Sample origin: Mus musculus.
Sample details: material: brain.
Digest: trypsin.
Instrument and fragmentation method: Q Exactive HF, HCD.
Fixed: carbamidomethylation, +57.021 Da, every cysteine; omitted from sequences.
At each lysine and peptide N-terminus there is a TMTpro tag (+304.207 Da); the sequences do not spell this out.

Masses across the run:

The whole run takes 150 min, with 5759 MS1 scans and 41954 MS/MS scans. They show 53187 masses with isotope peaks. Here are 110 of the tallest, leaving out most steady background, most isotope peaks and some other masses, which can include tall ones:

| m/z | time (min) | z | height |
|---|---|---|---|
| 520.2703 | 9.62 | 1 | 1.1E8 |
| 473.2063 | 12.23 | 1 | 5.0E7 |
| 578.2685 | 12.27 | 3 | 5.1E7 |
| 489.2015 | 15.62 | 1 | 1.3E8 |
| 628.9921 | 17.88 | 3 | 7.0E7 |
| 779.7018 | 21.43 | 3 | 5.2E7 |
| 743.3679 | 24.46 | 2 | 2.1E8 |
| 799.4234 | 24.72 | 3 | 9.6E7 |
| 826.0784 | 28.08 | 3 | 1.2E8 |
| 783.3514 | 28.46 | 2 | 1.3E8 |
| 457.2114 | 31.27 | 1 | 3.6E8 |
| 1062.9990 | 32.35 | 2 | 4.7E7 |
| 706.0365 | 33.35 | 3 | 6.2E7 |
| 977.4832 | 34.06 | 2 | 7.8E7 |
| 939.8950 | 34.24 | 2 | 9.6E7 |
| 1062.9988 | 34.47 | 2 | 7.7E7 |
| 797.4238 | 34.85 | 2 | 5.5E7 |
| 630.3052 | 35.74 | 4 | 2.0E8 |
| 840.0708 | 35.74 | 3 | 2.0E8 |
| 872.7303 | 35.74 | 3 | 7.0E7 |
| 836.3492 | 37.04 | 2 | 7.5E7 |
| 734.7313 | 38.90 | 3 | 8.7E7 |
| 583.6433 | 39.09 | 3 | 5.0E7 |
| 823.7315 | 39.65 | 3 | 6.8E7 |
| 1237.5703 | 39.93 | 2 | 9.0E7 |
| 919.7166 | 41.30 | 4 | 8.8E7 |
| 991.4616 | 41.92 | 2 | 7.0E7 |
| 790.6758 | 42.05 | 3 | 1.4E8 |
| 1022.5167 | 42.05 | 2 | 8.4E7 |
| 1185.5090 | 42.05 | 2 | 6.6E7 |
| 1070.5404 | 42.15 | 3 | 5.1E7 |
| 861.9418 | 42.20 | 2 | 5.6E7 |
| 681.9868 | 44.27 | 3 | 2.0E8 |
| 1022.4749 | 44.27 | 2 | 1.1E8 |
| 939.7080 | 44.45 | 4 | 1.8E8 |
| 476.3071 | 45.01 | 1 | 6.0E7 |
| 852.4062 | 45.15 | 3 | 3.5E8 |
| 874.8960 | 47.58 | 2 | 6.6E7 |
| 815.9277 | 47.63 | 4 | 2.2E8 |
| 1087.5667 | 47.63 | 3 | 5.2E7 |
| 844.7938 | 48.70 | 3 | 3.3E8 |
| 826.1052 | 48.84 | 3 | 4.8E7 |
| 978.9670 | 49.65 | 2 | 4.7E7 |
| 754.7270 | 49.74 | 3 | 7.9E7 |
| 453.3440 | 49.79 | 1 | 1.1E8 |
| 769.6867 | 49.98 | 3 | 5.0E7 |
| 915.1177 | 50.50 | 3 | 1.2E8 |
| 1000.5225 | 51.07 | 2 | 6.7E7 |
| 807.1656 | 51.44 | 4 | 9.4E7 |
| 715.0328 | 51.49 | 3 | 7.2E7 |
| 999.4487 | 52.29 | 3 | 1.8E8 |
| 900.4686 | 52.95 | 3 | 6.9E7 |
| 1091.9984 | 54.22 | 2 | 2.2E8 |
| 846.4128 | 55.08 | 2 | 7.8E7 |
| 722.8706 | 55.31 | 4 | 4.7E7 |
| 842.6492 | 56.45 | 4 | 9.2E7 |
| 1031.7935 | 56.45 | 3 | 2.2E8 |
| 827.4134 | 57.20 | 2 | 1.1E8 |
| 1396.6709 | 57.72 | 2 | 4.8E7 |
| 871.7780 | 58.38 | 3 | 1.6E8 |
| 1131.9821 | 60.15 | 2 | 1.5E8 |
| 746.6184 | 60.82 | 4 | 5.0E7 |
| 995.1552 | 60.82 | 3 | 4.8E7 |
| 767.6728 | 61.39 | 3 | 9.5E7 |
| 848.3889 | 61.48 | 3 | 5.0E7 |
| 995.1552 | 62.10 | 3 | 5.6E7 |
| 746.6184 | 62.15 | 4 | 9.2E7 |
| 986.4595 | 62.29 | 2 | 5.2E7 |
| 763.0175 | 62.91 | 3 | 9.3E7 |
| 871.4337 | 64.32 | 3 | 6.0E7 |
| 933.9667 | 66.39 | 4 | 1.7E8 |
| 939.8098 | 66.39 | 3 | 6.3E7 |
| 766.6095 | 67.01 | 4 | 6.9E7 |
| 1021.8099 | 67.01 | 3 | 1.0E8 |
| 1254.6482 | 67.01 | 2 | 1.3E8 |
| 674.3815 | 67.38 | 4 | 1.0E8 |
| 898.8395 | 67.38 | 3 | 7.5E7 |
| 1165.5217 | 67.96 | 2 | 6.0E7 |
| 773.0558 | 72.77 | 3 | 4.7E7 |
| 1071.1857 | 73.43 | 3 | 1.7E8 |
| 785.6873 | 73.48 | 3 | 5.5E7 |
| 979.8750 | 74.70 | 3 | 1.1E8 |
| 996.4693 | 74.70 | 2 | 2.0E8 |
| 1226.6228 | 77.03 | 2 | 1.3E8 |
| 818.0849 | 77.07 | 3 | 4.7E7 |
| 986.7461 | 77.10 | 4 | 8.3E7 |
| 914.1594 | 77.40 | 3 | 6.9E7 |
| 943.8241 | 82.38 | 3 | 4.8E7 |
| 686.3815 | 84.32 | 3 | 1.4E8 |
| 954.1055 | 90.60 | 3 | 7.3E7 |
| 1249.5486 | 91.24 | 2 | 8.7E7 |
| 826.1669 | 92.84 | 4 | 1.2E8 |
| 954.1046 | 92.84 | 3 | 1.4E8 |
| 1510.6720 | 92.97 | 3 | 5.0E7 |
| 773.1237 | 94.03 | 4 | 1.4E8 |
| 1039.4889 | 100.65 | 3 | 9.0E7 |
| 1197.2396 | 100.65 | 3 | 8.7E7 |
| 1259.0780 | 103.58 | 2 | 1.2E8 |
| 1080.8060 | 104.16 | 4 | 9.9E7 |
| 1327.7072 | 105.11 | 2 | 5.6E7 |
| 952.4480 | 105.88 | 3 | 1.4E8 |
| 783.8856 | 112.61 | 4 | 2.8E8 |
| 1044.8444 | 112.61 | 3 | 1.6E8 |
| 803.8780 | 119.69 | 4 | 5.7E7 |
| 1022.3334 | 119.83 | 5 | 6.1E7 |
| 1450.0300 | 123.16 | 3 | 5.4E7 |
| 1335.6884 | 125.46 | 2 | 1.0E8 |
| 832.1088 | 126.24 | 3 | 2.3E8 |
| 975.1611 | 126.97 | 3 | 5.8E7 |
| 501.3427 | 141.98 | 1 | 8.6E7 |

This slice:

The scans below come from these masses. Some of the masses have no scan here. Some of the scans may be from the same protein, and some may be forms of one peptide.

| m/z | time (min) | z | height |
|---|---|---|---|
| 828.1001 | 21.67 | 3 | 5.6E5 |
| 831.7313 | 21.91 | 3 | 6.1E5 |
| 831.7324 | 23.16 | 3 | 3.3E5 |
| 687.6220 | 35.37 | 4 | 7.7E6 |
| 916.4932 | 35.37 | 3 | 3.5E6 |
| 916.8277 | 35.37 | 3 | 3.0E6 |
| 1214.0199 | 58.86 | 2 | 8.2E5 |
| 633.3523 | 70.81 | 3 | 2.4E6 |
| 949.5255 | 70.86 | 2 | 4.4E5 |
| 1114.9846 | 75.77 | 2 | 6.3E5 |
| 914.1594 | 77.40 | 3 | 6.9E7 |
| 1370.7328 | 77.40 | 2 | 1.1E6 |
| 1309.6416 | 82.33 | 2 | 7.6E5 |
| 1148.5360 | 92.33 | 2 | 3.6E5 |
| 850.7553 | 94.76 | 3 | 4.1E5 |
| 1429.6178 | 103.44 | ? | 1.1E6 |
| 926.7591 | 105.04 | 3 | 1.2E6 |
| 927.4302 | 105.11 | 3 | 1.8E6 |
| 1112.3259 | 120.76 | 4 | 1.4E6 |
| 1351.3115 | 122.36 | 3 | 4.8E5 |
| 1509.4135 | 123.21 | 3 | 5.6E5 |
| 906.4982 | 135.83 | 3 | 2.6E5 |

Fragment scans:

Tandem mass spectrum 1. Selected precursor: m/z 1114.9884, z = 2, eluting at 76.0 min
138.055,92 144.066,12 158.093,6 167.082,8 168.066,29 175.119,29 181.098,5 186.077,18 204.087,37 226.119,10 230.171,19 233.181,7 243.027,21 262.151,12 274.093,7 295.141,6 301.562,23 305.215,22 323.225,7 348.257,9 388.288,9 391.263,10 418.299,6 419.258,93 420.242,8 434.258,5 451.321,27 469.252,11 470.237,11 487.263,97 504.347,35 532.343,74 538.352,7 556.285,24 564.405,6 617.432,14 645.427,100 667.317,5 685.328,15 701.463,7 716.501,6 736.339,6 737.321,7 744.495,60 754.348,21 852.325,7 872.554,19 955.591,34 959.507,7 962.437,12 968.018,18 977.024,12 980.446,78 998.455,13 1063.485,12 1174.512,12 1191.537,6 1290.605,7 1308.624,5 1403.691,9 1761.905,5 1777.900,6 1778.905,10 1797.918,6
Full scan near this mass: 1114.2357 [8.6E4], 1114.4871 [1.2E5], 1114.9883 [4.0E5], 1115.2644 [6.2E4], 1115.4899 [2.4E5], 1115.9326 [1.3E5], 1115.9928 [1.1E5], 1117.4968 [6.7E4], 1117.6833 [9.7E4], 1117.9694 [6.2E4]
Candidate sequences:
- NILVQT[Phospho]PES[Phospho]ES[Phospho]PQSR (98%)
Source protein: E3 ubiquitin-protein ligase TRIM9 (Trim9, Q8C7M3)
Ions assigned: 645.43 = b(3) | 487.26 = y(4) | 419.26 = b(1) | 532.34 = b(2) | 744.50 = b(4) | 504.35 = a(2) | 955.59 = b(6)-H3PO4 | 175.12 = y(1) | 556.29 = y(5)-H3PO4 | 305.22 = intact tag | 872.55 = b(5) | 685.33 = y(6)-H3PO4 | 617.43 = a(3) | 262.15 = y(2) | 470.24 = y(4)-NH3 | 469.25 = y(4)-H2O | 226.12 = int. PQ | 391.26 = a(1) | 852.33 = y(7)-H3PO4 | 716.50 = a(4) | 158.09 = y(1)-NH3

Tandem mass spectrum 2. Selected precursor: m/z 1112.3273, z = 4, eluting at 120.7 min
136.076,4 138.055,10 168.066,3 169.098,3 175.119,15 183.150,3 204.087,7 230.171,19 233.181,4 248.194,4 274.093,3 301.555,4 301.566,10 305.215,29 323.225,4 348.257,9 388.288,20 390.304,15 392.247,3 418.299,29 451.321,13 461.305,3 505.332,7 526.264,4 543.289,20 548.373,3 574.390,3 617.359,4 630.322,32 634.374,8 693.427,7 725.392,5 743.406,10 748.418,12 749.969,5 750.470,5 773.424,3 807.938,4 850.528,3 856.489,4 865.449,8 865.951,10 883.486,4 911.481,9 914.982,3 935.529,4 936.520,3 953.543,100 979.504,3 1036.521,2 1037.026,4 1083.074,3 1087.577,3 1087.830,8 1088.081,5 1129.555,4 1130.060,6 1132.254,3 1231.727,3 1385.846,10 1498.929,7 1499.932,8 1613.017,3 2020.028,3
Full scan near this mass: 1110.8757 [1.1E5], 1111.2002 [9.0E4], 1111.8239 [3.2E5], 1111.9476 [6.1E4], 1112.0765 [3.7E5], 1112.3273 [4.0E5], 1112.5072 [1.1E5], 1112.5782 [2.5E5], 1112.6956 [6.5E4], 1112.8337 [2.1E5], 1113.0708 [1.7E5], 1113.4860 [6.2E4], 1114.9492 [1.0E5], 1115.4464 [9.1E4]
Candidate sequences:
- ISENYSDKS[Phospho]DVENADESSSSILKPLISPAAER with an M+2 precursor (80%)
- ISENYS[Phospho]DKSDVENADESSSSILKPLISPAAER with an M+2 precursor (15%)
Source protein: Anion exchange protein (Slc4a4, E9Q8N8)
Ions assigned (best match): 953.54 = y(9) | 630.32 = y(6) | 305.22 = intact tag | 418.30 = b(1) | 543.29 = y(5) | 175.12 = y(1) | 390.30 = a(1) | 748.42 = b(4) | 1385.85 = y(10) | 743.41 = y(7) | 865.95 = b(10)-H3PO4++ iso1 | 911.48 = b(5) | 865.45 = b(10)-H3PO4++ | 634.37 = b(3) | 1499.93 = y(11) iso1 | 505.33 = b(2) | 693.43 = y(10)++ | 1498.93 = y(11) | 1130.06 = b(15)-H3PO4++ iso1 | 750.47 = y(11)++ iso1 | 725.39 = y(7)-H2O | 749.97 = y(11)++ | 883.49 = a(5) | 526.26 = y(5)-NH3 | 136.08 = immonium Y | 807.94 = b(9)-H3PO4++ | 935.53 = y(9)-H2O | 1037.03 = b(13)-H3PO4++ iso1 | 1129.56 = b(15)-H3PO4++ | 856.49 = y(8) | 979.50 = b(12)-H3PO4++ | 773.42 = b(8)++ | 914.98 = b(11)-H3PO4++ | 169.10 = int. PA | 936.52 = y(9)-NH3 | 1036.52 = b(13)-H3PO4++

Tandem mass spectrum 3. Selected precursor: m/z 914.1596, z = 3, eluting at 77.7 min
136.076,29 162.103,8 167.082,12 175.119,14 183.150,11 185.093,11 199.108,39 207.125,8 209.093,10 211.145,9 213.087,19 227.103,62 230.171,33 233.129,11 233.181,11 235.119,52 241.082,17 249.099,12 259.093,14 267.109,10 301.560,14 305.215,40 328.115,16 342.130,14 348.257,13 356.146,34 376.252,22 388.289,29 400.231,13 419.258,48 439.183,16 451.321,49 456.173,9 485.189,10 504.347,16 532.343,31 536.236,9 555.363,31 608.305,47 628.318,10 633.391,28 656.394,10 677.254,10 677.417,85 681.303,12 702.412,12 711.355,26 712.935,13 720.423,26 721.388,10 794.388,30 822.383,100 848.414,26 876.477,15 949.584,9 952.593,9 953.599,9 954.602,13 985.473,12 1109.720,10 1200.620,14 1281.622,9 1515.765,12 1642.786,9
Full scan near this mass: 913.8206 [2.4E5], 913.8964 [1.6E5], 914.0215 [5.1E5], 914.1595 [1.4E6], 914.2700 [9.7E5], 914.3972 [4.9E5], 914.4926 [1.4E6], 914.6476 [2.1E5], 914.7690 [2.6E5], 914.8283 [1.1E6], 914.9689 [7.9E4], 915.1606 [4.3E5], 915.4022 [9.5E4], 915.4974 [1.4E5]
Candidate sequences:
- NLTSSS[Phospho]LNDISDKPEK (55%)
- NLTSS[Phospho]SLNDISDKPEK (40%)
Source protein: Anion exchange protein (Slc4a4, E9Q8N8)
Ions assigned (best match): 677.42 = y(3) | 451.32 = y(1) | 419.26 = b(1) | 305.22 = intact tag | 532.34 = b(2) | 555.36 = y(4)++ | 633.39 = b(3) | 720.42 = b(4) | 504.35 = a(2) | 876.48 = b(6)-H3PO4 | 712.94 = y(7)++ | 702.41 = b(4)-H2O | 1109.72 = y(4) | 656.39 = y(6)++

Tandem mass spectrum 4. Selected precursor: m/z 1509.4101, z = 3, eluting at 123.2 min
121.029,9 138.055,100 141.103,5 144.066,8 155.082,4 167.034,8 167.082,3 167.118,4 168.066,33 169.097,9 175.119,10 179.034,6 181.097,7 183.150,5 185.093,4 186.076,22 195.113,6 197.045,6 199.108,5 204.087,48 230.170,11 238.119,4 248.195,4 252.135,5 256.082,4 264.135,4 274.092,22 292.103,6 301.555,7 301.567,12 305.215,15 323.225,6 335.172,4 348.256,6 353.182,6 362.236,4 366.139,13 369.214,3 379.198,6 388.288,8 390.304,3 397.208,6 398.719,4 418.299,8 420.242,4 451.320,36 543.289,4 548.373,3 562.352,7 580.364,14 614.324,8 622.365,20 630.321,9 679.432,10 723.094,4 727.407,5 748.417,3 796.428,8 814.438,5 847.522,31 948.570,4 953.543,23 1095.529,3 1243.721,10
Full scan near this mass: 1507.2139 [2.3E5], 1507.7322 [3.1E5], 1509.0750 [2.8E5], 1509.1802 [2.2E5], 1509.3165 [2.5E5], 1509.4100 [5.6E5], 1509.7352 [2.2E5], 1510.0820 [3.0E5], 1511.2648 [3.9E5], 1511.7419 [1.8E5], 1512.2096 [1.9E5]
Candidate sequences:
- ISENYS[Phospho]DKSDVENADESSS[Phospho]SILKPLISPAAER with an M+2 precursor (10%)
- ISENYS[Phospho]DKSDVENADESSSS[Phospho]ILKPLISPAAER with an M+2 precursor (5%)
- ISENYS[Phospho]DKS[Phospho]DVENADESSSSILKPLISPAAER with an M+2 precursor (5%)
- ISENYS[Phospho]DKSDVENADESS[Phospho]SSILKPLISPAAER with an M+2 precursor (5%)
- none of these (75%)
Source protein: Anion exchange protein (Slc4a4, E9Q8N8), if the peptide is right
Ions assigned (best match): 953.54 = y(9) | 305.22 = intact tag | 175.12 = y(1) | 630.32 = y(6) | 418.30 = b(1) | 543.29 = y(5) | 748.42 = b(4) | 1095.53 = b(7)-H3PO4 | 390.30 = a(1)

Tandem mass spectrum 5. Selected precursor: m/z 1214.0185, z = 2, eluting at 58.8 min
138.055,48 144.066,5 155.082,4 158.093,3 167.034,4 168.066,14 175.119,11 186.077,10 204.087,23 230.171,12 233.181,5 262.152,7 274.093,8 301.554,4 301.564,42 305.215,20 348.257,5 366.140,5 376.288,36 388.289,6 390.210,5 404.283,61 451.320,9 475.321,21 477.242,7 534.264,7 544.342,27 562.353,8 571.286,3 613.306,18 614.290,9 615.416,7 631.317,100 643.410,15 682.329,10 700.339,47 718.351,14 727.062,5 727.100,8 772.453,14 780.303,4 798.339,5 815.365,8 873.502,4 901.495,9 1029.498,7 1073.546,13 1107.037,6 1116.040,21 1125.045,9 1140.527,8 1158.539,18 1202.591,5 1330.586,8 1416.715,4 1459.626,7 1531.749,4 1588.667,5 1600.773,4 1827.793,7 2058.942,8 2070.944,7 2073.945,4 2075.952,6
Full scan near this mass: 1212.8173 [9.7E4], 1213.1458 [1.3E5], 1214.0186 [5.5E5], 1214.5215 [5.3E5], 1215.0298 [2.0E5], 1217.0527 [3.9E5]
Candidate sequences:
- VAS[Phospho]VEEGDETLDS[Phospho]PGSQSR (99%)
Source protein: 1-phosphatidylinositol 4,5-bisphosphate phosphodiesterase eta-2 (Plch2, A2AP18)
Ions assigned: 631.32 = y(6) | 404.28 = b(1) | 700.34 = y(7)-H3PO4 | 376.29 = a(1) | 544.34 = b(3)-H3PO4 | 475.32 = b(2) | 305.22 = intact tag | 1158.54 = y(11)-H3PO4 | 613.31 = y(6)-H2O | 643.41 = b(4)-H3PO4 | 772.45 = b(5)-H3PO4 | 1073.55 = b(8)-H3PO4 | 175.12 = y(1) | 901.50 = b(6)-H3PO4 | 614.29 = y(6)-NH3 | 815.37 = y(8)-H3PO4 | 1330.59 = y(13)-H3PO4 | 1459.63 = y(14)-H3PO4 | 1029.50 = y(10)-H3PO4 | 534.26 = y(5) | 262.15 = y(2) | 477.24 = y(4) | 1202.59 = b(9)-H3PO4 | 390.21 = y(3) | 1588.67 = y(15)-H3PO4 | 1416.72 = b(11)-H3PO4 | 1531.75 = b(12)-H3PO4 | 155.08 = int. PG | 780.30 = y(7)-H2O | 158.09 = y(1)-NH3

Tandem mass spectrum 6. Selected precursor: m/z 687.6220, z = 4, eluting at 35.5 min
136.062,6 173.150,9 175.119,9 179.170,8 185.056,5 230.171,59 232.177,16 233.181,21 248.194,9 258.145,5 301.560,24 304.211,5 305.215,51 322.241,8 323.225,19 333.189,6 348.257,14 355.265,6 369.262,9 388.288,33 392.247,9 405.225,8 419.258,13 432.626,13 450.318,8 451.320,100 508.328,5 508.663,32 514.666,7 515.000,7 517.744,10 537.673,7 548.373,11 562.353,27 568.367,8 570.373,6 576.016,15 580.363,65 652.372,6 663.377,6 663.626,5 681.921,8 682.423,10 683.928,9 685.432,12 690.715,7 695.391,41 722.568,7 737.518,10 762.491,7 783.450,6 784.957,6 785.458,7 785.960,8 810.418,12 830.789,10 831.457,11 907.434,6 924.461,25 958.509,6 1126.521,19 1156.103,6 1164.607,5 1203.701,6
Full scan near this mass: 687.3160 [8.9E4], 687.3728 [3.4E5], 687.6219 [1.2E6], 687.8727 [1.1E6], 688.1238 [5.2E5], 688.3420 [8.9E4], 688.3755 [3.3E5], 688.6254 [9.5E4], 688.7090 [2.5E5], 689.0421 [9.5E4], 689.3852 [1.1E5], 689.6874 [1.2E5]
Candidate sequences:
- KKGS[Phospho]LDSDNDDEK (98%)
Source protein: Anion exchange protein (Slc4a4, E9Q8N8)
Ions assigned: 451.32 = y(1) | 580.36 = y(2) | 305.22 = intact tag | 695.39 = y(3) | 562.35 = y(2)-H2O | 924.46 = y(5) | 1126.52 = y(7) | 810.42 = y(4) | 737.52 = b(1) | 369.26 = b(1)++ | 762.49 = b(6)-H3PO4++ | 907.43 = y(5)-NH3

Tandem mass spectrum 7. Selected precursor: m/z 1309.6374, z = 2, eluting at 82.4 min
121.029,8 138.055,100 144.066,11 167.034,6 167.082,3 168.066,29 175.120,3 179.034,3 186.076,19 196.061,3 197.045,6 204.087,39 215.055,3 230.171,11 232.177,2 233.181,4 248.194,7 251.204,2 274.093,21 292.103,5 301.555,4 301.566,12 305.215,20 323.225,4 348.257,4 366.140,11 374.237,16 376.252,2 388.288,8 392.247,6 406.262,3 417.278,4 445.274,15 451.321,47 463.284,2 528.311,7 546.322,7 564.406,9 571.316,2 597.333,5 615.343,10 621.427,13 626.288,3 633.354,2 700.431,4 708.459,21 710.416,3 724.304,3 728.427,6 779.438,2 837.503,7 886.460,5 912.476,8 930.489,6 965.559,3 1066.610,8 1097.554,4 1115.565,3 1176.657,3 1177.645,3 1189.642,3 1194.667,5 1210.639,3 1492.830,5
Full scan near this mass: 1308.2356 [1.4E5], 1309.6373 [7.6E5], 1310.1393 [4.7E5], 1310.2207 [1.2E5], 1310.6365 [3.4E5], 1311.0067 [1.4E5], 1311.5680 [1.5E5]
Candidate sequences:
- SATS[Phospho]LS[Phospho]N[Deamidated]GGAIQTQESGIK (60%)
- SAT[Phospho]SLS[Phospho]NGGAIQTQESGIK with an M+1 precursor (15%)
- S[Phospho]ATSLS[Phospho]NGGAIQTQESGIK with an M+1 precursor (10%)
- none of these (15%)
Source protein: Voltage-dependent N-type calcium channel subunit alpha-1B (Cacna1b, O55017)
Ions assigned (best match): 451.32 = y(1) | 708.46 = y(4) | 305.22 = intact tag | 445.27 = b(2)-H2O | 621.43 = y(3) | 564.41 = y(2) | 1066.61 = y(7) | 546.32 = b(3)-H2O | 837.50 = y(5) | 392.25 = b(1) | 1492.83 = y(12) | 1194.67 = y(8) | 965.56 = y(6) | 1177.65 = y(8)-NH3 | 1176.66 = y(8)-H2O | 633.35 = b(4)-H3PO4 | 463.28 = b(2)

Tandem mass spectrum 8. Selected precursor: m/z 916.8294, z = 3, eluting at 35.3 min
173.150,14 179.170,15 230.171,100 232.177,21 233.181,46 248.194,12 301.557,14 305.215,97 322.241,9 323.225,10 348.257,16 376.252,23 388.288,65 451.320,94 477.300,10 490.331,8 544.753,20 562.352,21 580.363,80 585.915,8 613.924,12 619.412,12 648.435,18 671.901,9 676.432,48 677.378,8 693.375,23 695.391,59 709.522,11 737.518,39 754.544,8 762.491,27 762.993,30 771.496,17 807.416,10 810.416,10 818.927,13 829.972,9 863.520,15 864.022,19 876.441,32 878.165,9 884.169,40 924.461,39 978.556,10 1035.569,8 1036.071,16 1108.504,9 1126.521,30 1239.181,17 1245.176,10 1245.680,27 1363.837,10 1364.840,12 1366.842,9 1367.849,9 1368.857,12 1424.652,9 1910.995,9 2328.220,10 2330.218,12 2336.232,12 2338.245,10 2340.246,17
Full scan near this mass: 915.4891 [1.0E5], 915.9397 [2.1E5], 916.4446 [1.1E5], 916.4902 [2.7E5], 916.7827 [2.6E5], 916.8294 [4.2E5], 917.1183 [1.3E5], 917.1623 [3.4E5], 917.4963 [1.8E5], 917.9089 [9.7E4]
Candidate sequences:
- KKGS[Phospho]LDSDNDDEK with an M+1 precursor (99%)
Source protein: Anion exchange protein (Slc4a4, E9Q8N8)
Ions assigned: 305.22 = intact tag | 451.32 = y(1) | 580.36 = y(2) | 695.39 = y(3) | 737.52 = b(1) | 924.46 = y(5) | 762.99 = b(6)-H3PO4++ iso1 | 1126.52 = y(7) | 762.49 = b(6)-H3PO4++ | 562.35 = y(2)-H2O | 864.02 = b(8)-H3PO4++ iso1 | 648.44 = b(4)-H3PO4++ | 1036.07 = b(11)-H3PO4++ iso1 | 863.52 = b(8)-H3PO4++ | 613.92 = b(3)++ | 709.52 = a(1) | 810.42 = y(4) | 1108.50 = y(7)-H2O | 1035.57 = b(11)-H3PO4++ | 677.38 = y(3)-H2O

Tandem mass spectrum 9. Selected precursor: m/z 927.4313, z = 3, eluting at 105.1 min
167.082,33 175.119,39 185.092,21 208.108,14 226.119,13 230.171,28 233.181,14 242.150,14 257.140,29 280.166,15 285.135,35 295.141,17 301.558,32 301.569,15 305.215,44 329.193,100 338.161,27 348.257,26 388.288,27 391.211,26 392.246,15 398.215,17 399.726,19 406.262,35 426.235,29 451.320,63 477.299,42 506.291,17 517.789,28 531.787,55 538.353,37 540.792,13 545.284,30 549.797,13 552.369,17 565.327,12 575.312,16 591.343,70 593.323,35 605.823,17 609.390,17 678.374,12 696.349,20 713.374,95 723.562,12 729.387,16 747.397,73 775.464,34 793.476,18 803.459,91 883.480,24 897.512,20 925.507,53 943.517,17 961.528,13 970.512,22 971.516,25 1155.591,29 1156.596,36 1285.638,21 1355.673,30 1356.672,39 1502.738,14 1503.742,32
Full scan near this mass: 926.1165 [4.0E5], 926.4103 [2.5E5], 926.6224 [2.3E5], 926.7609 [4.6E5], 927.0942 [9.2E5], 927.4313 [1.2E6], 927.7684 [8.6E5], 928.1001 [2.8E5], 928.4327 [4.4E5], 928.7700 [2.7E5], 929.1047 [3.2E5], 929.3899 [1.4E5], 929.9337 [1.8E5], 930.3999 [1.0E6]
Candidate sequences:
- TANSS[Phospho]PVHFAEGQSGLPAFS[Phospho]PGR with an M+2 precursor (98%)
Source protein: Voltage-dependent N-type calcium channel subunit alpha-1B (Cacna1b, O55017)
Ions assigned: 329.19 = y(3) | 713.37 = y(7)-H3PO4 | 747.40 = b(5)-H3PO4 | 591.34 = b(3) | 305.22 = intact tag | 477.30 = b(2) | 175.12 = y(1) | 1356.67 = y(14)-H3PO4 iso1 | 1156.60 = y(12)-H3PO4 iso1 | 406.26 = b(1) | 1503.74 = y(15)-H3PO4 iso1 | 545.28 = y(5)-H3PO4 | 1355.67 = y(14)-H3PO4 | 1155.59 = y(12)-H3PO4 | 971.52 = y(10)-H3PO4 iso1 | 883.48 = y(9)-H3PO4 | 970.51 = y(10)-H3PO4 | 398.22 = y(4)-H3PO4 | 943.52 = b(7)-H3PO4 | 1502.74 = y(15)-H3PO4 | 540.79 = b(8)-H3PO4++ | 678.37 = b(4)

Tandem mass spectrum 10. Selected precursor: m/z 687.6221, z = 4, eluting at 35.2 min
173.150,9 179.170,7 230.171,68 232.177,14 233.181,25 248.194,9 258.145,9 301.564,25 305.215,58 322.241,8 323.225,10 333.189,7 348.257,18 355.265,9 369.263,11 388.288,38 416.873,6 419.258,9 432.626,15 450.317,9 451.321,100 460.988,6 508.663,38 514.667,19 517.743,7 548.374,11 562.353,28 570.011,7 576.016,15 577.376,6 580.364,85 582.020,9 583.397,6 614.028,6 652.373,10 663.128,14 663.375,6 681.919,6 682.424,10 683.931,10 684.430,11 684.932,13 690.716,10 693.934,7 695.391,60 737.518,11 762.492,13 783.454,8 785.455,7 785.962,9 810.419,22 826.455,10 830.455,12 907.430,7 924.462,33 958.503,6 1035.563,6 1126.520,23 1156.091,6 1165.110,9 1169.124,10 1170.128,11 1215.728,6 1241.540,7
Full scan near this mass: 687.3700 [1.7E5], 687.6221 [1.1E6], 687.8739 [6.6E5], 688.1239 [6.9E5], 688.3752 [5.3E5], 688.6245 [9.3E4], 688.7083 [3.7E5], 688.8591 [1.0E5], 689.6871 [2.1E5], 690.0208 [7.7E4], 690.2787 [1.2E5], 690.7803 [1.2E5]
Same precursor as scan 6 and at about the same time. Shared peaks include that scan's b(1), b(1)++, y(1), y(2), y(3), y(4), y(5) and y(7).
Candidate sequences:
- KKGS[Phospho]LDSDNDDEK (99%)
Source protein: Anion exchange protein (Slc4a4, E9Q8N8)
Ions assigned: 451.32 = y(1) | 580.36 = y(2) | 695.39 = y(3) | 305.22 = intact tag | 924.46 = y(5) | 562.35 = y(2)-H2O | 1126.52 = y(7) | 810.42 = y(4) | 663.13 = parent-H3PO4++++ | 762.49 = b(6)-H3PO4++ | 737.52 = b(1) | 369.26 = b(1)++ | 907.43 = y(5)-NH3 | 1241.54 = y(8) | 663.38 = parent-H3PO4++++ iso1 | 1035.56 = b(11)-H3PO4++

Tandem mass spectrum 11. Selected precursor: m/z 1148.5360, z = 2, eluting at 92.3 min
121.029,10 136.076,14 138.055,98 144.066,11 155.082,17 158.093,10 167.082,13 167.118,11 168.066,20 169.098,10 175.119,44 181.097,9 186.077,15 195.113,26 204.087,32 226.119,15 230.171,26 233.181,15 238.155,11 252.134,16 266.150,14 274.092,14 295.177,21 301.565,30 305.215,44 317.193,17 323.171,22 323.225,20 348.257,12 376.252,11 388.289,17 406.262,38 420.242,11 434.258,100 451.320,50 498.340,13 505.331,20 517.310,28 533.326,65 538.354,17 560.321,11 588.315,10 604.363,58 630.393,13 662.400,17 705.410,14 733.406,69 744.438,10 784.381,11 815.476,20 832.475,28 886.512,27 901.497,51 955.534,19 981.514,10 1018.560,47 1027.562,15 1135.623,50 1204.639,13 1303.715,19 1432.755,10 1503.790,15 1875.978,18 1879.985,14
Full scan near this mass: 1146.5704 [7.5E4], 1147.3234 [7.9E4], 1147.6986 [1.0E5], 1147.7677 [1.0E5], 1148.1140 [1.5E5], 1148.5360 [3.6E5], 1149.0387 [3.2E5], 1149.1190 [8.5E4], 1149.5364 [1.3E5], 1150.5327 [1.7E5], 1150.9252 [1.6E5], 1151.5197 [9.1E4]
Candidate sequences:
- EVAEVS[Phospho]PM[Oxidation]S[Phospho]AANISIAAR (99%)
Source protein: Voltage-dependent N-type calcium channel subunit alpha-1B (Cacna1b, O55017)
Ions assigned: 434.26 = b(1) | 733.41 = b(4) | 533.33 = b(2) | 604.36 = b(3) | 901.50 = b(6)-H3PO4 | 175.12 = y(1) | 305.22 = intact tag | 406.26 = a(1) | 832.48 = b(5) | 517.31 = y(5) | 886.51 = y(9) | 505.33 = a(2) | 815.48 = y(8) | 955.53 = y(10)-H3PO4 | 317.19 = y(3) | 705.41 = a(4) | 630.39 = y(6) | 158.09 = y(1)-NH3 | 744.44 = y(7)

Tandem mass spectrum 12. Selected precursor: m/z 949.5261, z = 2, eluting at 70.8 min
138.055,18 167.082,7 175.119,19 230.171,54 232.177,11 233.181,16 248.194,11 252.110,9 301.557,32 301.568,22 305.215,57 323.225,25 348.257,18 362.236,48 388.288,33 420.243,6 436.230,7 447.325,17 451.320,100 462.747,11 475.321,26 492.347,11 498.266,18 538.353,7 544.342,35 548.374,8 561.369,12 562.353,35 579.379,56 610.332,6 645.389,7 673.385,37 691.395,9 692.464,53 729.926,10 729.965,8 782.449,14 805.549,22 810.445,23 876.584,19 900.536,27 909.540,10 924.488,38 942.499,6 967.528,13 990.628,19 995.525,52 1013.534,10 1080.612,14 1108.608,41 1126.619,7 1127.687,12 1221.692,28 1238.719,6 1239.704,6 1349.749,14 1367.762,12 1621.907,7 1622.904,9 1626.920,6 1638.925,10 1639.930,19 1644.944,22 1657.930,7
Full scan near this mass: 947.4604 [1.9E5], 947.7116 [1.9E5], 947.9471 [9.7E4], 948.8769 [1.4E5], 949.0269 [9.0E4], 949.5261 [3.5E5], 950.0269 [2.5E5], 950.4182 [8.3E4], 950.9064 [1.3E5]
Candidate sequences:
- GLS[Phospho]EHNALLQK (99%)
Source protein: Voltage-dependent N-type calcium channel subunit alpha-1B (Cacna1b, O55017)
Ions assigned: 451.32 = y(1) | 305.22 = intact tag | 579.38 = y(2) | 692.46 = y(3) | 995.53 = b(7)-H3PO4 | 362.24 = b(1) | 1108.61 = b(8)-H3PO4 | 924.49 = b(6)-H3PO4 | 673.39 = b(4)-H3PO4 | 562.35 = y(2)-NH3 | 544.34 = b(3)-H3PO4 | 1221.69 = b(9)-H3PO4 | 900.54 = parent-H3PO4++ | 475.32 = b(2) | 810.45 = b(5)-H3PO4 | 805.55 = y(4) | 876.58 = y(5) | 990.63 = y(6) | 498.27 = b(7)-H3PO4++ | 447.33 = a(2) | 1349.75 = b(10)-H3PO4 | 561.37 = y(2)-H2O | 1127.69 = y(7) | 462.75 = b(6)-H3PO4++ | 252.11 = int. HN | 436.23 = int. HNAL | 1239.70 = y(8)-NH3 | 1238.72 = y(8)-H2O

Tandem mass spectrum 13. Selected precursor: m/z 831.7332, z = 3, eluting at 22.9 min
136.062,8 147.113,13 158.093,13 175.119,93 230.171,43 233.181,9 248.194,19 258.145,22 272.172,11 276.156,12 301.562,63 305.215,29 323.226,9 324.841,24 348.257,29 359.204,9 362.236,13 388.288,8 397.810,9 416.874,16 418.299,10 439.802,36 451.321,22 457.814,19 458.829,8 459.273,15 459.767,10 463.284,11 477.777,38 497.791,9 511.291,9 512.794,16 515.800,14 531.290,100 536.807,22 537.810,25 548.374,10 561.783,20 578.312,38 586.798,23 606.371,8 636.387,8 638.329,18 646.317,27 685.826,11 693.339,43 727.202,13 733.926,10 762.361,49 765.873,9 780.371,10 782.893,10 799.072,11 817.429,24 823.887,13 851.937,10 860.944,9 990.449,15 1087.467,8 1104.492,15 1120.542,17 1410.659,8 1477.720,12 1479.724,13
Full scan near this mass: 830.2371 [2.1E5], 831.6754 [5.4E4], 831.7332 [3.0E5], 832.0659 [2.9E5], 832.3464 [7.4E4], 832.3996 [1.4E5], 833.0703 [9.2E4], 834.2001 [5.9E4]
Candidate sequences:
- GTDDS[Phospho]PKNSQEDLQDR (99%)
Source protein: Transcription elongation factor A protein-like 5 (Tceal5, Q8CCT4) (or a close relative)
Ions assigned: 531.29 = y(4) | 175.12 = y(1) | 762.36 = b(5)-H3PO4 | 693.34 = b(4) | 578.31 = b(3) | 305.22 = intact tag | 646.32 = y(5) | 817.43 = y(11)++ | 1104.49 = y(9) | 990.45 = y(8) | 362.24 = b(1) | 158.09 = y(1)-NH3 | 463.28 = b(2) | 799.07 = parent-H3PO4+++ | 851.94 = y(12)-H3PO4++ | 1087.47 = y(9)-NH3

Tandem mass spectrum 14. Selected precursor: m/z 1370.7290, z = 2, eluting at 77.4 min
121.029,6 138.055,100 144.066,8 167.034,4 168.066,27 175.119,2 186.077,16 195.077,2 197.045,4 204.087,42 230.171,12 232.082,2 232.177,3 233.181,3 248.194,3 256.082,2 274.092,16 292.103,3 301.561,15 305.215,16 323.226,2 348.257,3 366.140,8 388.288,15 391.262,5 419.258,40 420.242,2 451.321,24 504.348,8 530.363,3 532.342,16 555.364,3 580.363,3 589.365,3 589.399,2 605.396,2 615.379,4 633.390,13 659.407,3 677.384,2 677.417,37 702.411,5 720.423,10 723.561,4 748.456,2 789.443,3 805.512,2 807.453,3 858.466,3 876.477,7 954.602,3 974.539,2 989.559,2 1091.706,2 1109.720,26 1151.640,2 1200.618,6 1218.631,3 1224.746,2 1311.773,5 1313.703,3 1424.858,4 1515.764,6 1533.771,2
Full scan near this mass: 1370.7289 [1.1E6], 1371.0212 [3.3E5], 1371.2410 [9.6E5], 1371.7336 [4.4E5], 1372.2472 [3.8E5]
Candidate sequences:
- NLTSSS[Phospho]LNDISDKPEK (95%)
- NLTSS[Phospho]SLNDISDKPEK (5%)
Source protein: Anion exchange protein (Slc4a4, E9Q8N8)
Ions assigned (best match): 419.26 = b(1) | 677.42 = y(3) | 1109.72 = y(4) | 451.32 = y(1) | 532.34 = b(2) | 305.22 = intact tag | 633.39 = b(3) | 720.42 = b(4) | 504.35 = a(2) | 876.48 = b(6)-H3PO4 | 391.26 = a(1) | 1311.77 = y(6) | 702.41 = b(4)-H2O | 1424.86 = y(7) | 615.38 = b(3)-H2O | 1218.63 = b(9)-H3PO4 | 807.45 = b(5) | 789.44 = b(5)-H2O | 659.41 = y(3)-H2O | 580.36 = y(2) | 1091.71 = y(4)-H2O | 989.56 = b(7)-H3PO4 | 605.40 = a(3) | 1224.75 = y(5) | 748.46 = int. ISDK | 1533.77 = b(12)-H3PO4

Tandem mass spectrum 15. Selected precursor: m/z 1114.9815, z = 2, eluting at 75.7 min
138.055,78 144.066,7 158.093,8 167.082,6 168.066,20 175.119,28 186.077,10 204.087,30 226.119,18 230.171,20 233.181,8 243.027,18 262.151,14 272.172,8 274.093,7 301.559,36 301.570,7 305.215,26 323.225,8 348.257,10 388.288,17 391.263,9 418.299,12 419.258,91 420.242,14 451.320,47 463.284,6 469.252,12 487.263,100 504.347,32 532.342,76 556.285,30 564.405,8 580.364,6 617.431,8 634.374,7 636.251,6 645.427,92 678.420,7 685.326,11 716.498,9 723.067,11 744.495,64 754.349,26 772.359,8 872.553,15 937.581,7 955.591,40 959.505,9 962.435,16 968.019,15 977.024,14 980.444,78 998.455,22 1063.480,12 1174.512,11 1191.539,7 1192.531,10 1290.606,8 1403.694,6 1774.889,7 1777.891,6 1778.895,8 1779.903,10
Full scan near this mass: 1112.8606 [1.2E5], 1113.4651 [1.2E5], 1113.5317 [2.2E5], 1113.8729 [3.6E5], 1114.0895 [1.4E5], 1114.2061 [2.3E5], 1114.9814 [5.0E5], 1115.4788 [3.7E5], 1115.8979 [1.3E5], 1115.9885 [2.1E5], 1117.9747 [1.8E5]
The same precursor as scan 1 and at about the same time. The peaks in common include that scan's b(1), b(2), b(3), b(4), b(5), y(1), y(2) and y(4).
Candidate sequences:
- NILVQT[Phospho]PES[Phospho]ES[Phospho]PQSR (98%)
Source protein: E3 ubiquitin-protein ligase TRIM9 (Trim9, Q8C7M3)
Ions assigned: 487.26 = y(4) | 645.43 = b(3) | 419.26 = b(1) | 532.34 = b(2) | 744.50 = b(4) | 955.59 = b(6)-H3PO4 | 504.35 = a(2) | 556.29 = y(5)-H3PO4 | 175.12 = y(1) | 305.22 = intact tag | 226.12 = int. PQ | 872.55 = b(5) | 262.15 = y(2) | 469.25 = y(4)-H2O | 685.33 = y(6)-H3PO4 | 391.26 = a(1) | 716.50 = a(4) | 158.09 = y(1)-NH3 | 617.43 = a(3) | 636.25 = y(5)-H2O

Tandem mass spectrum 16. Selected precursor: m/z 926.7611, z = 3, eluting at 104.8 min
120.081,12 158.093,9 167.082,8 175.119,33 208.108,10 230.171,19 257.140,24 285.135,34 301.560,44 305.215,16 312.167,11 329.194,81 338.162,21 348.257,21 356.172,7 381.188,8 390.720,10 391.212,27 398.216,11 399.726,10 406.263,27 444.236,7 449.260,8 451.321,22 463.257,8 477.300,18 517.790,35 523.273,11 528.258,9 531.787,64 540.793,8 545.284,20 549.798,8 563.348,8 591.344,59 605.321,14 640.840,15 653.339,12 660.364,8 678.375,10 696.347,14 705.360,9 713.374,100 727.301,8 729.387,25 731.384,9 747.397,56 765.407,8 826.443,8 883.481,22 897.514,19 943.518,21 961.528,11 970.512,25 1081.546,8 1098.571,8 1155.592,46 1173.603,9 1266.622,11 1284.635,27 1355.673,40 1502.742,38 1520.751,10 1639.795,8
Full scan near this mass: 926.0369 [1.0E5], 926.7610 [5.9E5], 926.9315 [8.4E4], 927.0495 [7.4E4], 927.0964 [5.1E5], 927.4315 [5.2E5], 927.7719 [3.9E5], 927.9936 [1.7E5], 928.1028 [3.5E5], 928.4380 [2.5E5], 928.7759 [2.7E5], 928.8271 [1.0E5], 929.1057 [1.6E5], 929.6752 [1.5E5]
Candidate sequences:
- TANSS[Phospho]PVHFAEGQSGLPAFS[Phospho]PGR (98%)
Source protein: Voltage-dependent N-type calcium channel subunit alpha-1B (Cacna1b, O55017)
Ions assigned: 713.37 = y(7)-H3PO4 | 329.19 = y(3) | 591.34 = b(3) | 747.40 = b(5)-H3PO4 | 1155.59 = y(12)-H3PO4 | 1355.67 = y(14)-H3PO4 | 1502.74 = y(15)-H3PO4 | 285.14 = int. HF | 175.12 = y(1) | 406.26 = b(1) | 1284.64 = y(13)-H3PO4 | 970.51 = y(10)-H3PO4 | 257.14 = int. HF-CO | 883.48 = y(9)-H3PO4 | 943.52 = b(7)-H3PO4 | 545.28 = y(5)-H3PO4 | 477.30 = b(2) | 305.22 = intact tag | 120.08 = immonium F | 398.22 = y(4)-H3PO4 | 312.17 = y(3)-NH3 | 678.38 = b(4) | 158.09 = y(1)-NH3 | 1639.80 = y(16)-H3PO4 | 540.79 = b(8)-H3PO4++ | 660.36 = b(4)-H2O | 563.35 = a(3) | 1098.57 = y(11)-H3PO4 | 356.17 = int. HFA

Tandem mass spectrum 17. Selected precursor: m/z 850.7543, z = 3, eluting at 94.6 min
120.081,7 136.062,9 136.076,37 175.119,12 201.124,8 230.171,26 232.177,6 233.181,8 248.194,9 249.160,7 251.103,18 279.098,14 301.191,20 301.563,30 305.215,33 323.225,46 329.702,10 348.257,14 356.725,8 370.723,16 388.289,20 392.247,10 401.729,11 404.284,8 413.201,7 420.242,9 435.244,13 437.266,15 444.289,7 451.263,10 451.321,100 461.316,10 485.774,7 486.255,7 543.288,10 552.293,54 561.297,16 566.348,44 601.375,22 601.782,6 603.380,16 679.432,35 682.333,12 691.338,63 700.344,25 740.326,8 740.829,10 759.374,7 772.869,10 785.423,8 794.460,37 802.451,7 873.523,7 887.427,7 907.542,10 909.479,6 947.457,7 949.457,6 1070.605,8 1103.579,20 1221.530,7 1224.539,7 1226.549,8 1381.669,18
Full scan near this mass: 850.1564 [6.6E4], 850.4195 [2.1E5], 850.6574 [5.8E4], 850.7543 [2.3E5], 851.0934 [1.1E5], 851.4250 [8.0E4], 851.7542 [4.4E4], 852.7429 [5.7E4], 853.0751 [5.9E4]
Candidate sequences:
- RAS[Phospho]GSGVSDYDYLDLDK with an M+1 precursor (98%)
Source protein: E3 ubiquitin-protein ligase TRIM9 (Trim9, Q8C7M3)
Ions assigned: 451.32 = y(1) | 691.34 = b(11)-H3PO4++ | 552.29 = b(9)-H3PO4++ | 566.35 = y(2) | 794.46 = y(4) | 136.08 = immonium Y | 679.43 = y(3) | 305.22 = intact tag | 601.38 = b(3)-H3PO4 | 1103.58 = b(9)-H3PO4 | 301.19 = b(3)-H3PO4++ | 251.10 = int. DY-CO | 1381.67 = b(11)-H3PO4 | 279.10 = int. DY | 401.73 = b(6)-H3PO4++ | 772.87 = b(12)-H3PO4++ | 461.32 = b(1) | 740.83 = b(11)++ iso1 | 907.54 = y(5) | 451.26 = b(7)-H3PO4++ | 329.70 = b(4)-H3PO4++ | 740.33 = b(11)++ | 1070.61 = y(6) | 802.45 = b(6)-H3PO4 | 413.20 = b(5)-H2O++

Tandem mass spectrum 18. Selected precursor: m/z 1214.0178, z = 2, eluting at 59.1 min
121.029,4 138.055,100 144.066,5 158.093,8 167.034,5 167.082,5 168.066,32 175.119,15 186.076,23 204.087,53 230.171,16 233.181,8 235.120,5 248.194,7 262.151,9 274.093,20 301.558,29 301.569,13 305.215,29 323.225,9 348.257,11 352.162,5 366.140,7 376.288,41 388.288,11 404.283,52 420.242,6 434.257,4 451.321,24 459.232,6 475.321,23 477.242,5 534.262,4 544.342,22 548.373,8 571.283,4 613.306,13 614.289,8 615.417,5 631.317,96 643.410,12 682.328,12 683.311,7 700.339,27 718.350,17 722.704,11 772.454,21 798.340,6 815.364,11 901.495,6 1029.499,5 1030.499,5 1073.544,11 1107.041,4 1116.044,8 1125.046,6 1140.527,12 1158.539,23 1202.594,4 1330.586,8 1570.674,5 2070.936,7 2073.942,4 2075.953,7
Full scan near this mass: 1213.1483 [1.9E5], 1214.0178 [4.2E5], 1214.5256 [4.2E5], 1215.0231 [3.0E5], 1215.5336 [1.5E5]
The same precursor as scan 5 and at about the same time. Shared peaks include scan 5's b(1), b(2), y(1), y(2), y(4), y(5) and y(6).
Candidate sequences:
- VAS[Phospho]VEEGDETLDS[Phospho]PGSQSR (70%)
- VAS[Phospho]VEEGDET[Phospho]LDSPGSQSR (25%)
Source protein: 1-phosphatidylinositol 4,5-bisphosphate phosphodiesterase eta-2 (Plch2, A2AP18)
Ions assigned (best match): 631.32 = y(6) | 404.28 = b(1) | 376.29 = a(1) | 305.22 = intact tag | 700.34 = y(7)-H3PO4 | 475.32 = b(2) | 1158.54 = y(11)-H3PO4 | 544.34 = b(3)-H3PO4 | 772.45 = b(5)-H3PO4 | 175.12 = y(1) | 613.31 = y(6)-H2O | 643.41 = b(4)-H3PO4 | 1073.54 = b(8)-H3PO4 | 815.36 = y(8)-H3PO4 | 262.15 = y(2) | 614.29 = y(6)-NH3 | 1330.59 = y(13)-H3PO4 | 158.09 = y(1)-NH3 | 901.50 = b(6)-H3PO4 | 459.23 = y(4)-H2O | 1030.50 = y(10)-H3PO4 iso1 | 1029.50 = y(10)-H3PO4 | 477.24 = y(4) | 1202.59 = b(9)-H3PO4 | 534.26 = y(5)

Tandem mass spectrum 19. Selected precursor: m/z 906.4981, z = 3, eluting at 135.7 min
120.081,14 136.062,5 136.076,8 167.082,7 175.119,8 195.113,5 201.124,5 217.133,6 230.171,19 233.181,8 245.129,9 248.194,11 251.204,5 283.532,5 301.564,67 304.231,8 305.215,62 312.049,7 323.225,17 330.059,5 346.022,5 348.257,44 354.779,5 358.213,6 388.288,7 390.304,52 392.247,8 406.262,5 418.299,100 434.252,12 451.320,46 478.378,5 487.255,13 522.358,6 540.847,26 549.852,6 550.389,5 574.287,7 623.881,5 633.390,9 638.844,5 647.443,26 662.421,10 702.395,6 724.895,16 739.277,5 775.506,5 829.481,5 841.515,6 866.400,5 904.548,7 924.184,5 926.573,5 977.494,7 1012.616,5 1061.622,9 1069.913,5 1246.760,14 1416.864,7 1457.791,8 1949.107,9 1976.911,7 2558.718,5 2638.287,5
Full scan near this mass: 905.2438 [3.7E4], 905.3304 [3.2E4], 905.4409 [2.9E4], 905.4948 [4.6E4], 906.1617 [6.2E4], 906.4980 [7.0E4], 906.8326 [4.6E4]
Candidate sequences:
- IPFLES[Phospho]LGLPSPPRT[Phospho]PVK with an M+1 precursor (35%)
- IPFLESLGLPS[Phospho]PPRT[Phospho]PVK with an M+1 precursor (30%)
- IPFLES[Phospho]LGLPS[Phospho]PPRTPVK with an M+1 precursor (25%)
Source protein: Anion exchange protein (Slc4a4, E9Q8N8)
Ions assigned (best match): 418.30 = b(1) | 305.22 = intact tag | 390.30 = a(1) | 451.32 = y(1) | 647.44 = y(3) | 540.85 = y(7)-H3PO4++ | 120.08 = immonium F | 487.26 = int. PFLE | 662.42 = b(3) | 904.55 = b(5) | 358.21 = int. PFL | 775.51 = b(4) | 550.39 = y(2)

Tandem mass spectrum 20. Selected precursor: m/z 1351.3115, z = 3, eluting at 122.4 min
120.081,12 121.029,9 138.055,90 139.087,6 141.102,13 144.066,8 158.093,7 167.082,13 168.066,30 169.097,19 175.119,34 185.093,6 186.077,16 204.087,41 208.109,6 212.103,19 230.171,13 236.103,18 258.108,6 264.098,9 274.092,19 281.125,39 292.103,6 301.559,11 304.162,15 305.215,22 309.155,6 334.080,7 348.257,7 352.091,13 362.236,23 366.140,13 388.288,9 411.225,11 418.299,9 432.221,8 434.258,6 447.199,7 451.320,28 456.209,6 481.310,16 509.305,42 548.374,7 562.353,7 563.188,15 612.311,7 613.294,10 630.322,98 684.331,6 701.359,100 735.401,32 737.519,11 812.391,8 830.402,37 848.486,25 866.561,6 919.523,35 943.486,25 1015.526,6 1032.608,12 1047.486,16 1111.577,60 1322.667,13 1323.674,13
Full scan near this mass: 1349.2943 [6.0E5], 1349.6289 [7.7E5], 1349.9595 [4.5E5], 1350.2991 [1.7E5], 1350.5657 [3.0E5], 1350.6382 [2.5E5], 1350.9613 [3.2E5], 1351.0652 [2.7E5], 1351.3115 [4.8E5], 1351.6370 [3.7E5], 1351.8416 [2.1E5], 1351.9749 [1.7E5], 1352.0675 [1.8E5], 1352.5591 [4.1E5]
Candidate sequences:
- GFPELALGTQDAGSEGAADDVAPSS[Phospho]PNPALEAPTQER with an M+2 precursor (45%)
- GFPELALGT[Phospho]QDAGSEGAADDVAPSSPNPALEAPTQER with an M+2 precursor (25%)
- GFPELALGTQDAGSEGAADDVAPS[Phospho]SPNPALEAPTQER with an M+2 precursor (10%)
- GFPELALGTQDAGS[Phospho]EGAADDVAPSSPNPALEAPTQER with an M+2 precursor (10%)
Source protein: 1-phosphatidylinositol 4,5-bisphosphate phosphodiesterase eta-2 (Plch2, A2AP18)
Ions assigned (best match): 701.36 = y(6) | 630.32 = y(5) | 1111.58 = y(10) | 509.31 = b(2) | 830.40 = y(7) | 919.52 = b(6) | 175.12 = y(1) | 735.40 = b(4) | 848.49 = b(5) | 943.49 = y(8) | 362.24 = b(1) | 305.22 = intact tag | 169.10 = int. AP | 212.10 = int. PN | 481.31 = a(2) | 563.19 = int. PSS[Phospho]PN | 304.16 = y(2) | 1323.67 = y(12) iso1 | 1322.67 = y(12) | 141.10 = int. AP-CO | 352.09 = int. PSS[Phospho] | 167.08 = int. PS-H2O | 120.08 = immonium F | 1032.61 = b(7) | 411.23 = int. PELA | 613.29 = y(5)-NH3 | 812.39 = y(7)-H2O | 432.22 = y(3) | 158.09 = y(1)-NH3 | 334.08 = int. PSS[Phospho]-H2O | 612.31 = y(5)-H2O | 456.21 = int. PTQE | 258.11 = int. QE | 185.09 = int. PS | 309.16 = int. PNP | 684.33 = y(6)-NH3

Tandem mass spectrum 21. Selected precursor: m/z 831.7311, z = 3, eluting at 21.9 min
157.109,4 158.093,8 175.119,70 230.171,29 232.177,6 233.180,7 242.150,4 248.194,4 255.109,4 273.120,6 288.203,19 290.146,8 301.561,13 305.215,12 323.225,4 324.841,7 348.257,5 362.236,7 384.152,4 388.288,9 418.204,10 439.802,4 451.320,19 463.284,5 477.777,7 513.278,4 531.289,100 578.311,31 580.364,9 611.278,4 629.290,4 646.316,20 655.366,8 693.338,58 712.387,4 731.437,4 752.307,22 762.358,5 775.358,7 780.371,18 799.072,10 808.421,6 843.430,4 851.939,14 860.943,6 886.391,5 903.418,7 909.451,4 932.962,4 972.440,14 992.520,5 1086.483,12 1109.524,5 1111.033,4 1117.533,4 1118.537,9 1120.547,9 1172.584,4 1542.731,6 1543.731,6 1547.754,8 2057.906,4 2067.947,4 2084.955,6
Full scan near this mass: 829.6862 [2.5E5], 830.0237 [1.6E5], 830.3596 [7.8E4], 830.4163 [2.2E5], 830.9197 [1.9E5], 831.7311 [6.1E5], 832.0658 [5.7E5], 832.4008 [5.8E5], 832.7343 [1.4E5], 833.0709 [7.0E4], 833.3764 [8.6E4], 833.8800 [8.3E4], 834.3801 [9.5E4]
Same precursor as scan 13. A modification may sit on another residue here, which would move the fragments between the two sites. Recurring here: that scan's b(1), b(2), b(3), b(4), y(1), y(4) and y(5).
Candidate sequences:
- GTDDSPKNS[Phospho]QEDLQDR (99%)
Source protein: Transcription elongation factor A protein-like 5 (Tceal5, Q8CCT4) (or a close relative)
Ions assigned: 531.29 = y(4) | 175.12 = y(1) | 693.34 = b(4) | 578.31 = b(3) | 646.32 = y(5) | 780.37 = b(5) | 972.44 = y(8)-H3PO4 | 851.94 = y(12)-H3PO4++ | 305.22 = intact tag | 1086.48 = y(9)-H3PO4 | 418.20 = y(3) | 799.07 = parent-H3PO4+++ | 158.09 = y(1)-NH3 | 655.37 = b(7)++ | 290.15 = y(2) | 362.24 = b(1) | 775.36 = y(6) | 903.42 = y(7) | 273.12 = y(2)-NH3 | 808.42 = y(11)-H3PO4++ | 886.39 = y(7)-NH3 | 463.28 = b(2) | 762.36 = b(5)-H2O | 712.39 = b(8)++ | 242.15 = int. LQ | 157.11 = y(1)-H2O | 513.28 = y(4)-H2O | 731.44 = int. SPKN | 909.45 = y(13)-H3PO4++ | 629.29 = y(5)-NH3 | 932.96 = b(12)-H3PO4++

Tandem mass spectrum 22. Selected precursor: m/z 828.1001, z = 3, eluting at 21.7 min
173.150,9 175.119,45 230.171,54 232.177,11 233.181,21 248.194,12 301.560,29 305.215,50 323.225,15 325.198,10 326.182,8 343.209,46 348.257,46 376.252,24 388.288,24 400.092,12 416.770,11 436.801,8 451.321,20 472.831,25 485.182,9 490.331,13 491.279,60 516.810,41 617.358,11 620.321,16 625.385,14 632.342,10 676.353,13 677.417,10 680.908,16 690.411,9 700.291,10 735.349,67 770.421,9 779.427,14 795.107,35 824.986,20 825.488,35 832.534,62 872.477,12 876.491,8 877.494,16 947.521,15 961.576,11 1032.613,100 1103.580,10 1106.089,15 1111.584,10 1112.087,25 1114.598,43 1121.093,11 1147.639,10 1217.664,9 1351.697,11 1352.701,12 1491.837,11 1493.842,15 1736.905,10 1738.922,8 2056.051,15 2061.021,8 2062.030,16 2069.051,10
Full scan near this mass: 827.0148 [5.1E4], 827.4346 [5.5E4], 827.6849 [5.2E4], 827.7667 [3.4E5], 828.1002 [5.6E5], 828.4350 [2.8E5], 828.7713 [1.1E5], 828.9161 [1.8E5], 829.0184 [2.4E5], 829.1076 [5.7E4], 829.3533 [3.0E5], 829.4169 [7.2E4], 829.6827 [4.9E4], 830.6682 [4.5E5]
Candidate sequences:
- ADEDKS[Phospho]DAEGKPAR with an M+1 precursor (99%)
Source protein: Transcription elongation factor A protein-like 5 (Tceal5, Q8CCT4)
Ions assigned: 1032.61 = y(7) | 735.35 = b(4) | 832.53 = y(5) | 491.28 = b(2) | 305.22 = intact tag | 343.21 = y(3) | 348.26 = a(1) | 175.12 = y(1) | 516.81 = y(7)++ | 795.11 = parent-H3PO4+++ | 825.49 = y(10)-H3PO4++ iso1 | 376.25 = b(1) | 824.99 = y(10)-H3PO4++ | 620.32 = b(3) | 676.35 = b(7)-H3PO4++ | 490.33 = int. GK | 1352.70 = b(7)-H3PO4 iso1 | 416.77 = y(5)++ | 1351.70 = b(7)-H3PO4 | 961.58 = y(6) | 1147.64 = y(8) | 325.20 = y(3)-H2O | 690.41 = int. AEGK | 326.18 = y(3)-NH3

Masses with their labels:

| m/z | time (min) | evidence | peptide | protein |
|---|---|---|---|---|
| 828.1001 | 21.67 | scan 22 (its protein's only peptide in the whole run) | ADEDKS[Phospho]DAEGKPAR with an M+1 precursor | Tceal5 (rests on one peptide) |
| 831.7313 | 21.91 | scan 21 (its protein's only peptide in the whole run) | GTDDSPKNS[Phospho]QEDLQDR | Tceal5 (or a close relative) (rests on one peptide) |
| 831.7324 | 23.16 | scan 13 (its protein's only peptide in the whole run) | GTDDS[Phospho]PKNSQEDLQDR | Tceal5 (or a close relative) (rests on one peptide) |
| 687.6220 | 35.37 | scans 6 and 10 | KKGS[Phospho]LDSDNDDEK | Slc4a4 |
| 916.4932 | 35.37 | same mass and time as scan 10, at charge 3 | KKGS[Phospho]LDSDNDDEK | Slc4a4 |
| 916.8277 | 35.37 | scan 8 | KKGS[Phospho]LDSDNDDEK with an M+1 precursor | Slc4a4 |
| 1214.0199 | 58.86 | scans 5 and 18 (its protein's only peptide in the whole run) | VAS[Phospho]VEEGDETLDS[Phospho]PGSQSR | Plch2 (rests on one peptide) |
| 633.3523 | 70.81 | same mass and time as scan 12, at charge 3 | GLS[Phospho]EHNALLQK | Cacna1b |
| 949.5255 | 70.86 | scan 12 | GLS[Phospho]EHNALLQK | Cacna1b |
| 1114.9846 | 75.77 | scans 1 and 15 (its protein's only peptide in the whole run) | NILVQT[Phospho]PES[Phospho]ES[Phospho]PQSR | Trim9 (rests on one peptide) |
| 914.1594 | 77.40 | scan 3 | NLTSSS[Phospho]LNDISDKPEK (site uncertain) | Slc4a4 |
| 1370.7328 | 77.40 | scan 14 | NLTSSS[Phospho]LNDISDKPEK (site uncertain) | Slc4a4 |
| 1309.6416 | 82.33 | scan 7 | SATS[Phospho]LS[Phospho]N[Deamidated]GGAIQTQESGIK (modification uncertain) | Cacna1b |
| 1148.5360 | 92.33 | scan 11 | EVAEVS[Phospho]PM[Oxidation]S[Phospho]AANISIAAR | Cacna1b |
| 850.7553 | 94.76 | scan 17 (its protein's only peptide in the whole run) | RAS[Phospho]GSGVSDYDYLDLDK with an M+1 precursor | Trim9 (rests on one peptide) |
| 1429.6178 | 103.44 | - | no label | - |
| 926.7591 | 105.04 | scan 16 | TANSS[Phospho]PVHFAEGQSGLPAFS[Phospho]PGR | Cacna1b |
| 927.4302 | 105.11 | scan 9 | TANSS[Phospho]PVHFAEGQSGLPAFS[Phospho]PGR with an M+2 precursor | Cacna1b |
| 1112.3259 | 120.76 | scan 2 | ISENYSDKS[Phospho]DVENADESSSSILKPLISPAAER with an M+2 precursor (site uncertain) | Slc4a4 |
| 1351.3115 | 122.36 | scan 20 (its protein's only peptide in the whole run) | GFPELALGTQDAGSEGAADDVAPSS[Phospho]PNPALEAPTQER with an M+2 precursor (site uncertain) | Plch2 (rests on one peptide) |
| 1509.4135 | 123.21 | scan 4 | ISENYS[Phospho]DKSDVENADESSS[Phospho]SILKPLISPAAER with an M+2 precursor (only a guess) | Slc4a4, if the peptide is right |
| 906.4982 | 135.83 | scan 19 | IPFLES[Phospho]LGLPSPPRT[Phospho]PVK with an M+1 precursor (site uncertain) | Slc4a4 |

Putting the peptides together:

- Scans 1, 15 and 17: 2 peptides of E3 ubiquitin-protein ligase TRIM9 (Trim9, Q8C7M3). These scans cover residues 36-67 of its 817 residues.
- Scans 2, 3, 6, 8, 10, 14 and 19: 4 peptides of Anion exchange protein (Slc4a4, E9Q8N8). These scans cover residues 60-91, 252-267, 1023-1035 and 1050-1067 of its 1094 residues. Scan 4 may belong here too.
- Scans 5, 18 and 20: 2 peptides of 1-phosphatidylinositol 4,5-bisphosphate phosphodiesterase eta-2 (Plch2, A2AP18). These scans cover residues 674-692 and 1024-1060 of its 1501 residues.
- Scans 7, 9, 11, 12 and 16: 4 peptides of Voltage-dependent N-type calcium channel subunit alpha-1B (Cacna1b, O55017). These scans cover residues 740-757, 1907-1925, 2193-2215 and 2219-2229 of its 2327 residues.
- Scans 13, 21 and 22: 2 peptides of Transcription elongation factor A protein-like 5 (Tceal5, Q8CCT4). These scans cover residues 30-43 and 116-131 of its 200 residues. 1 of the peptides could also come from a close relative.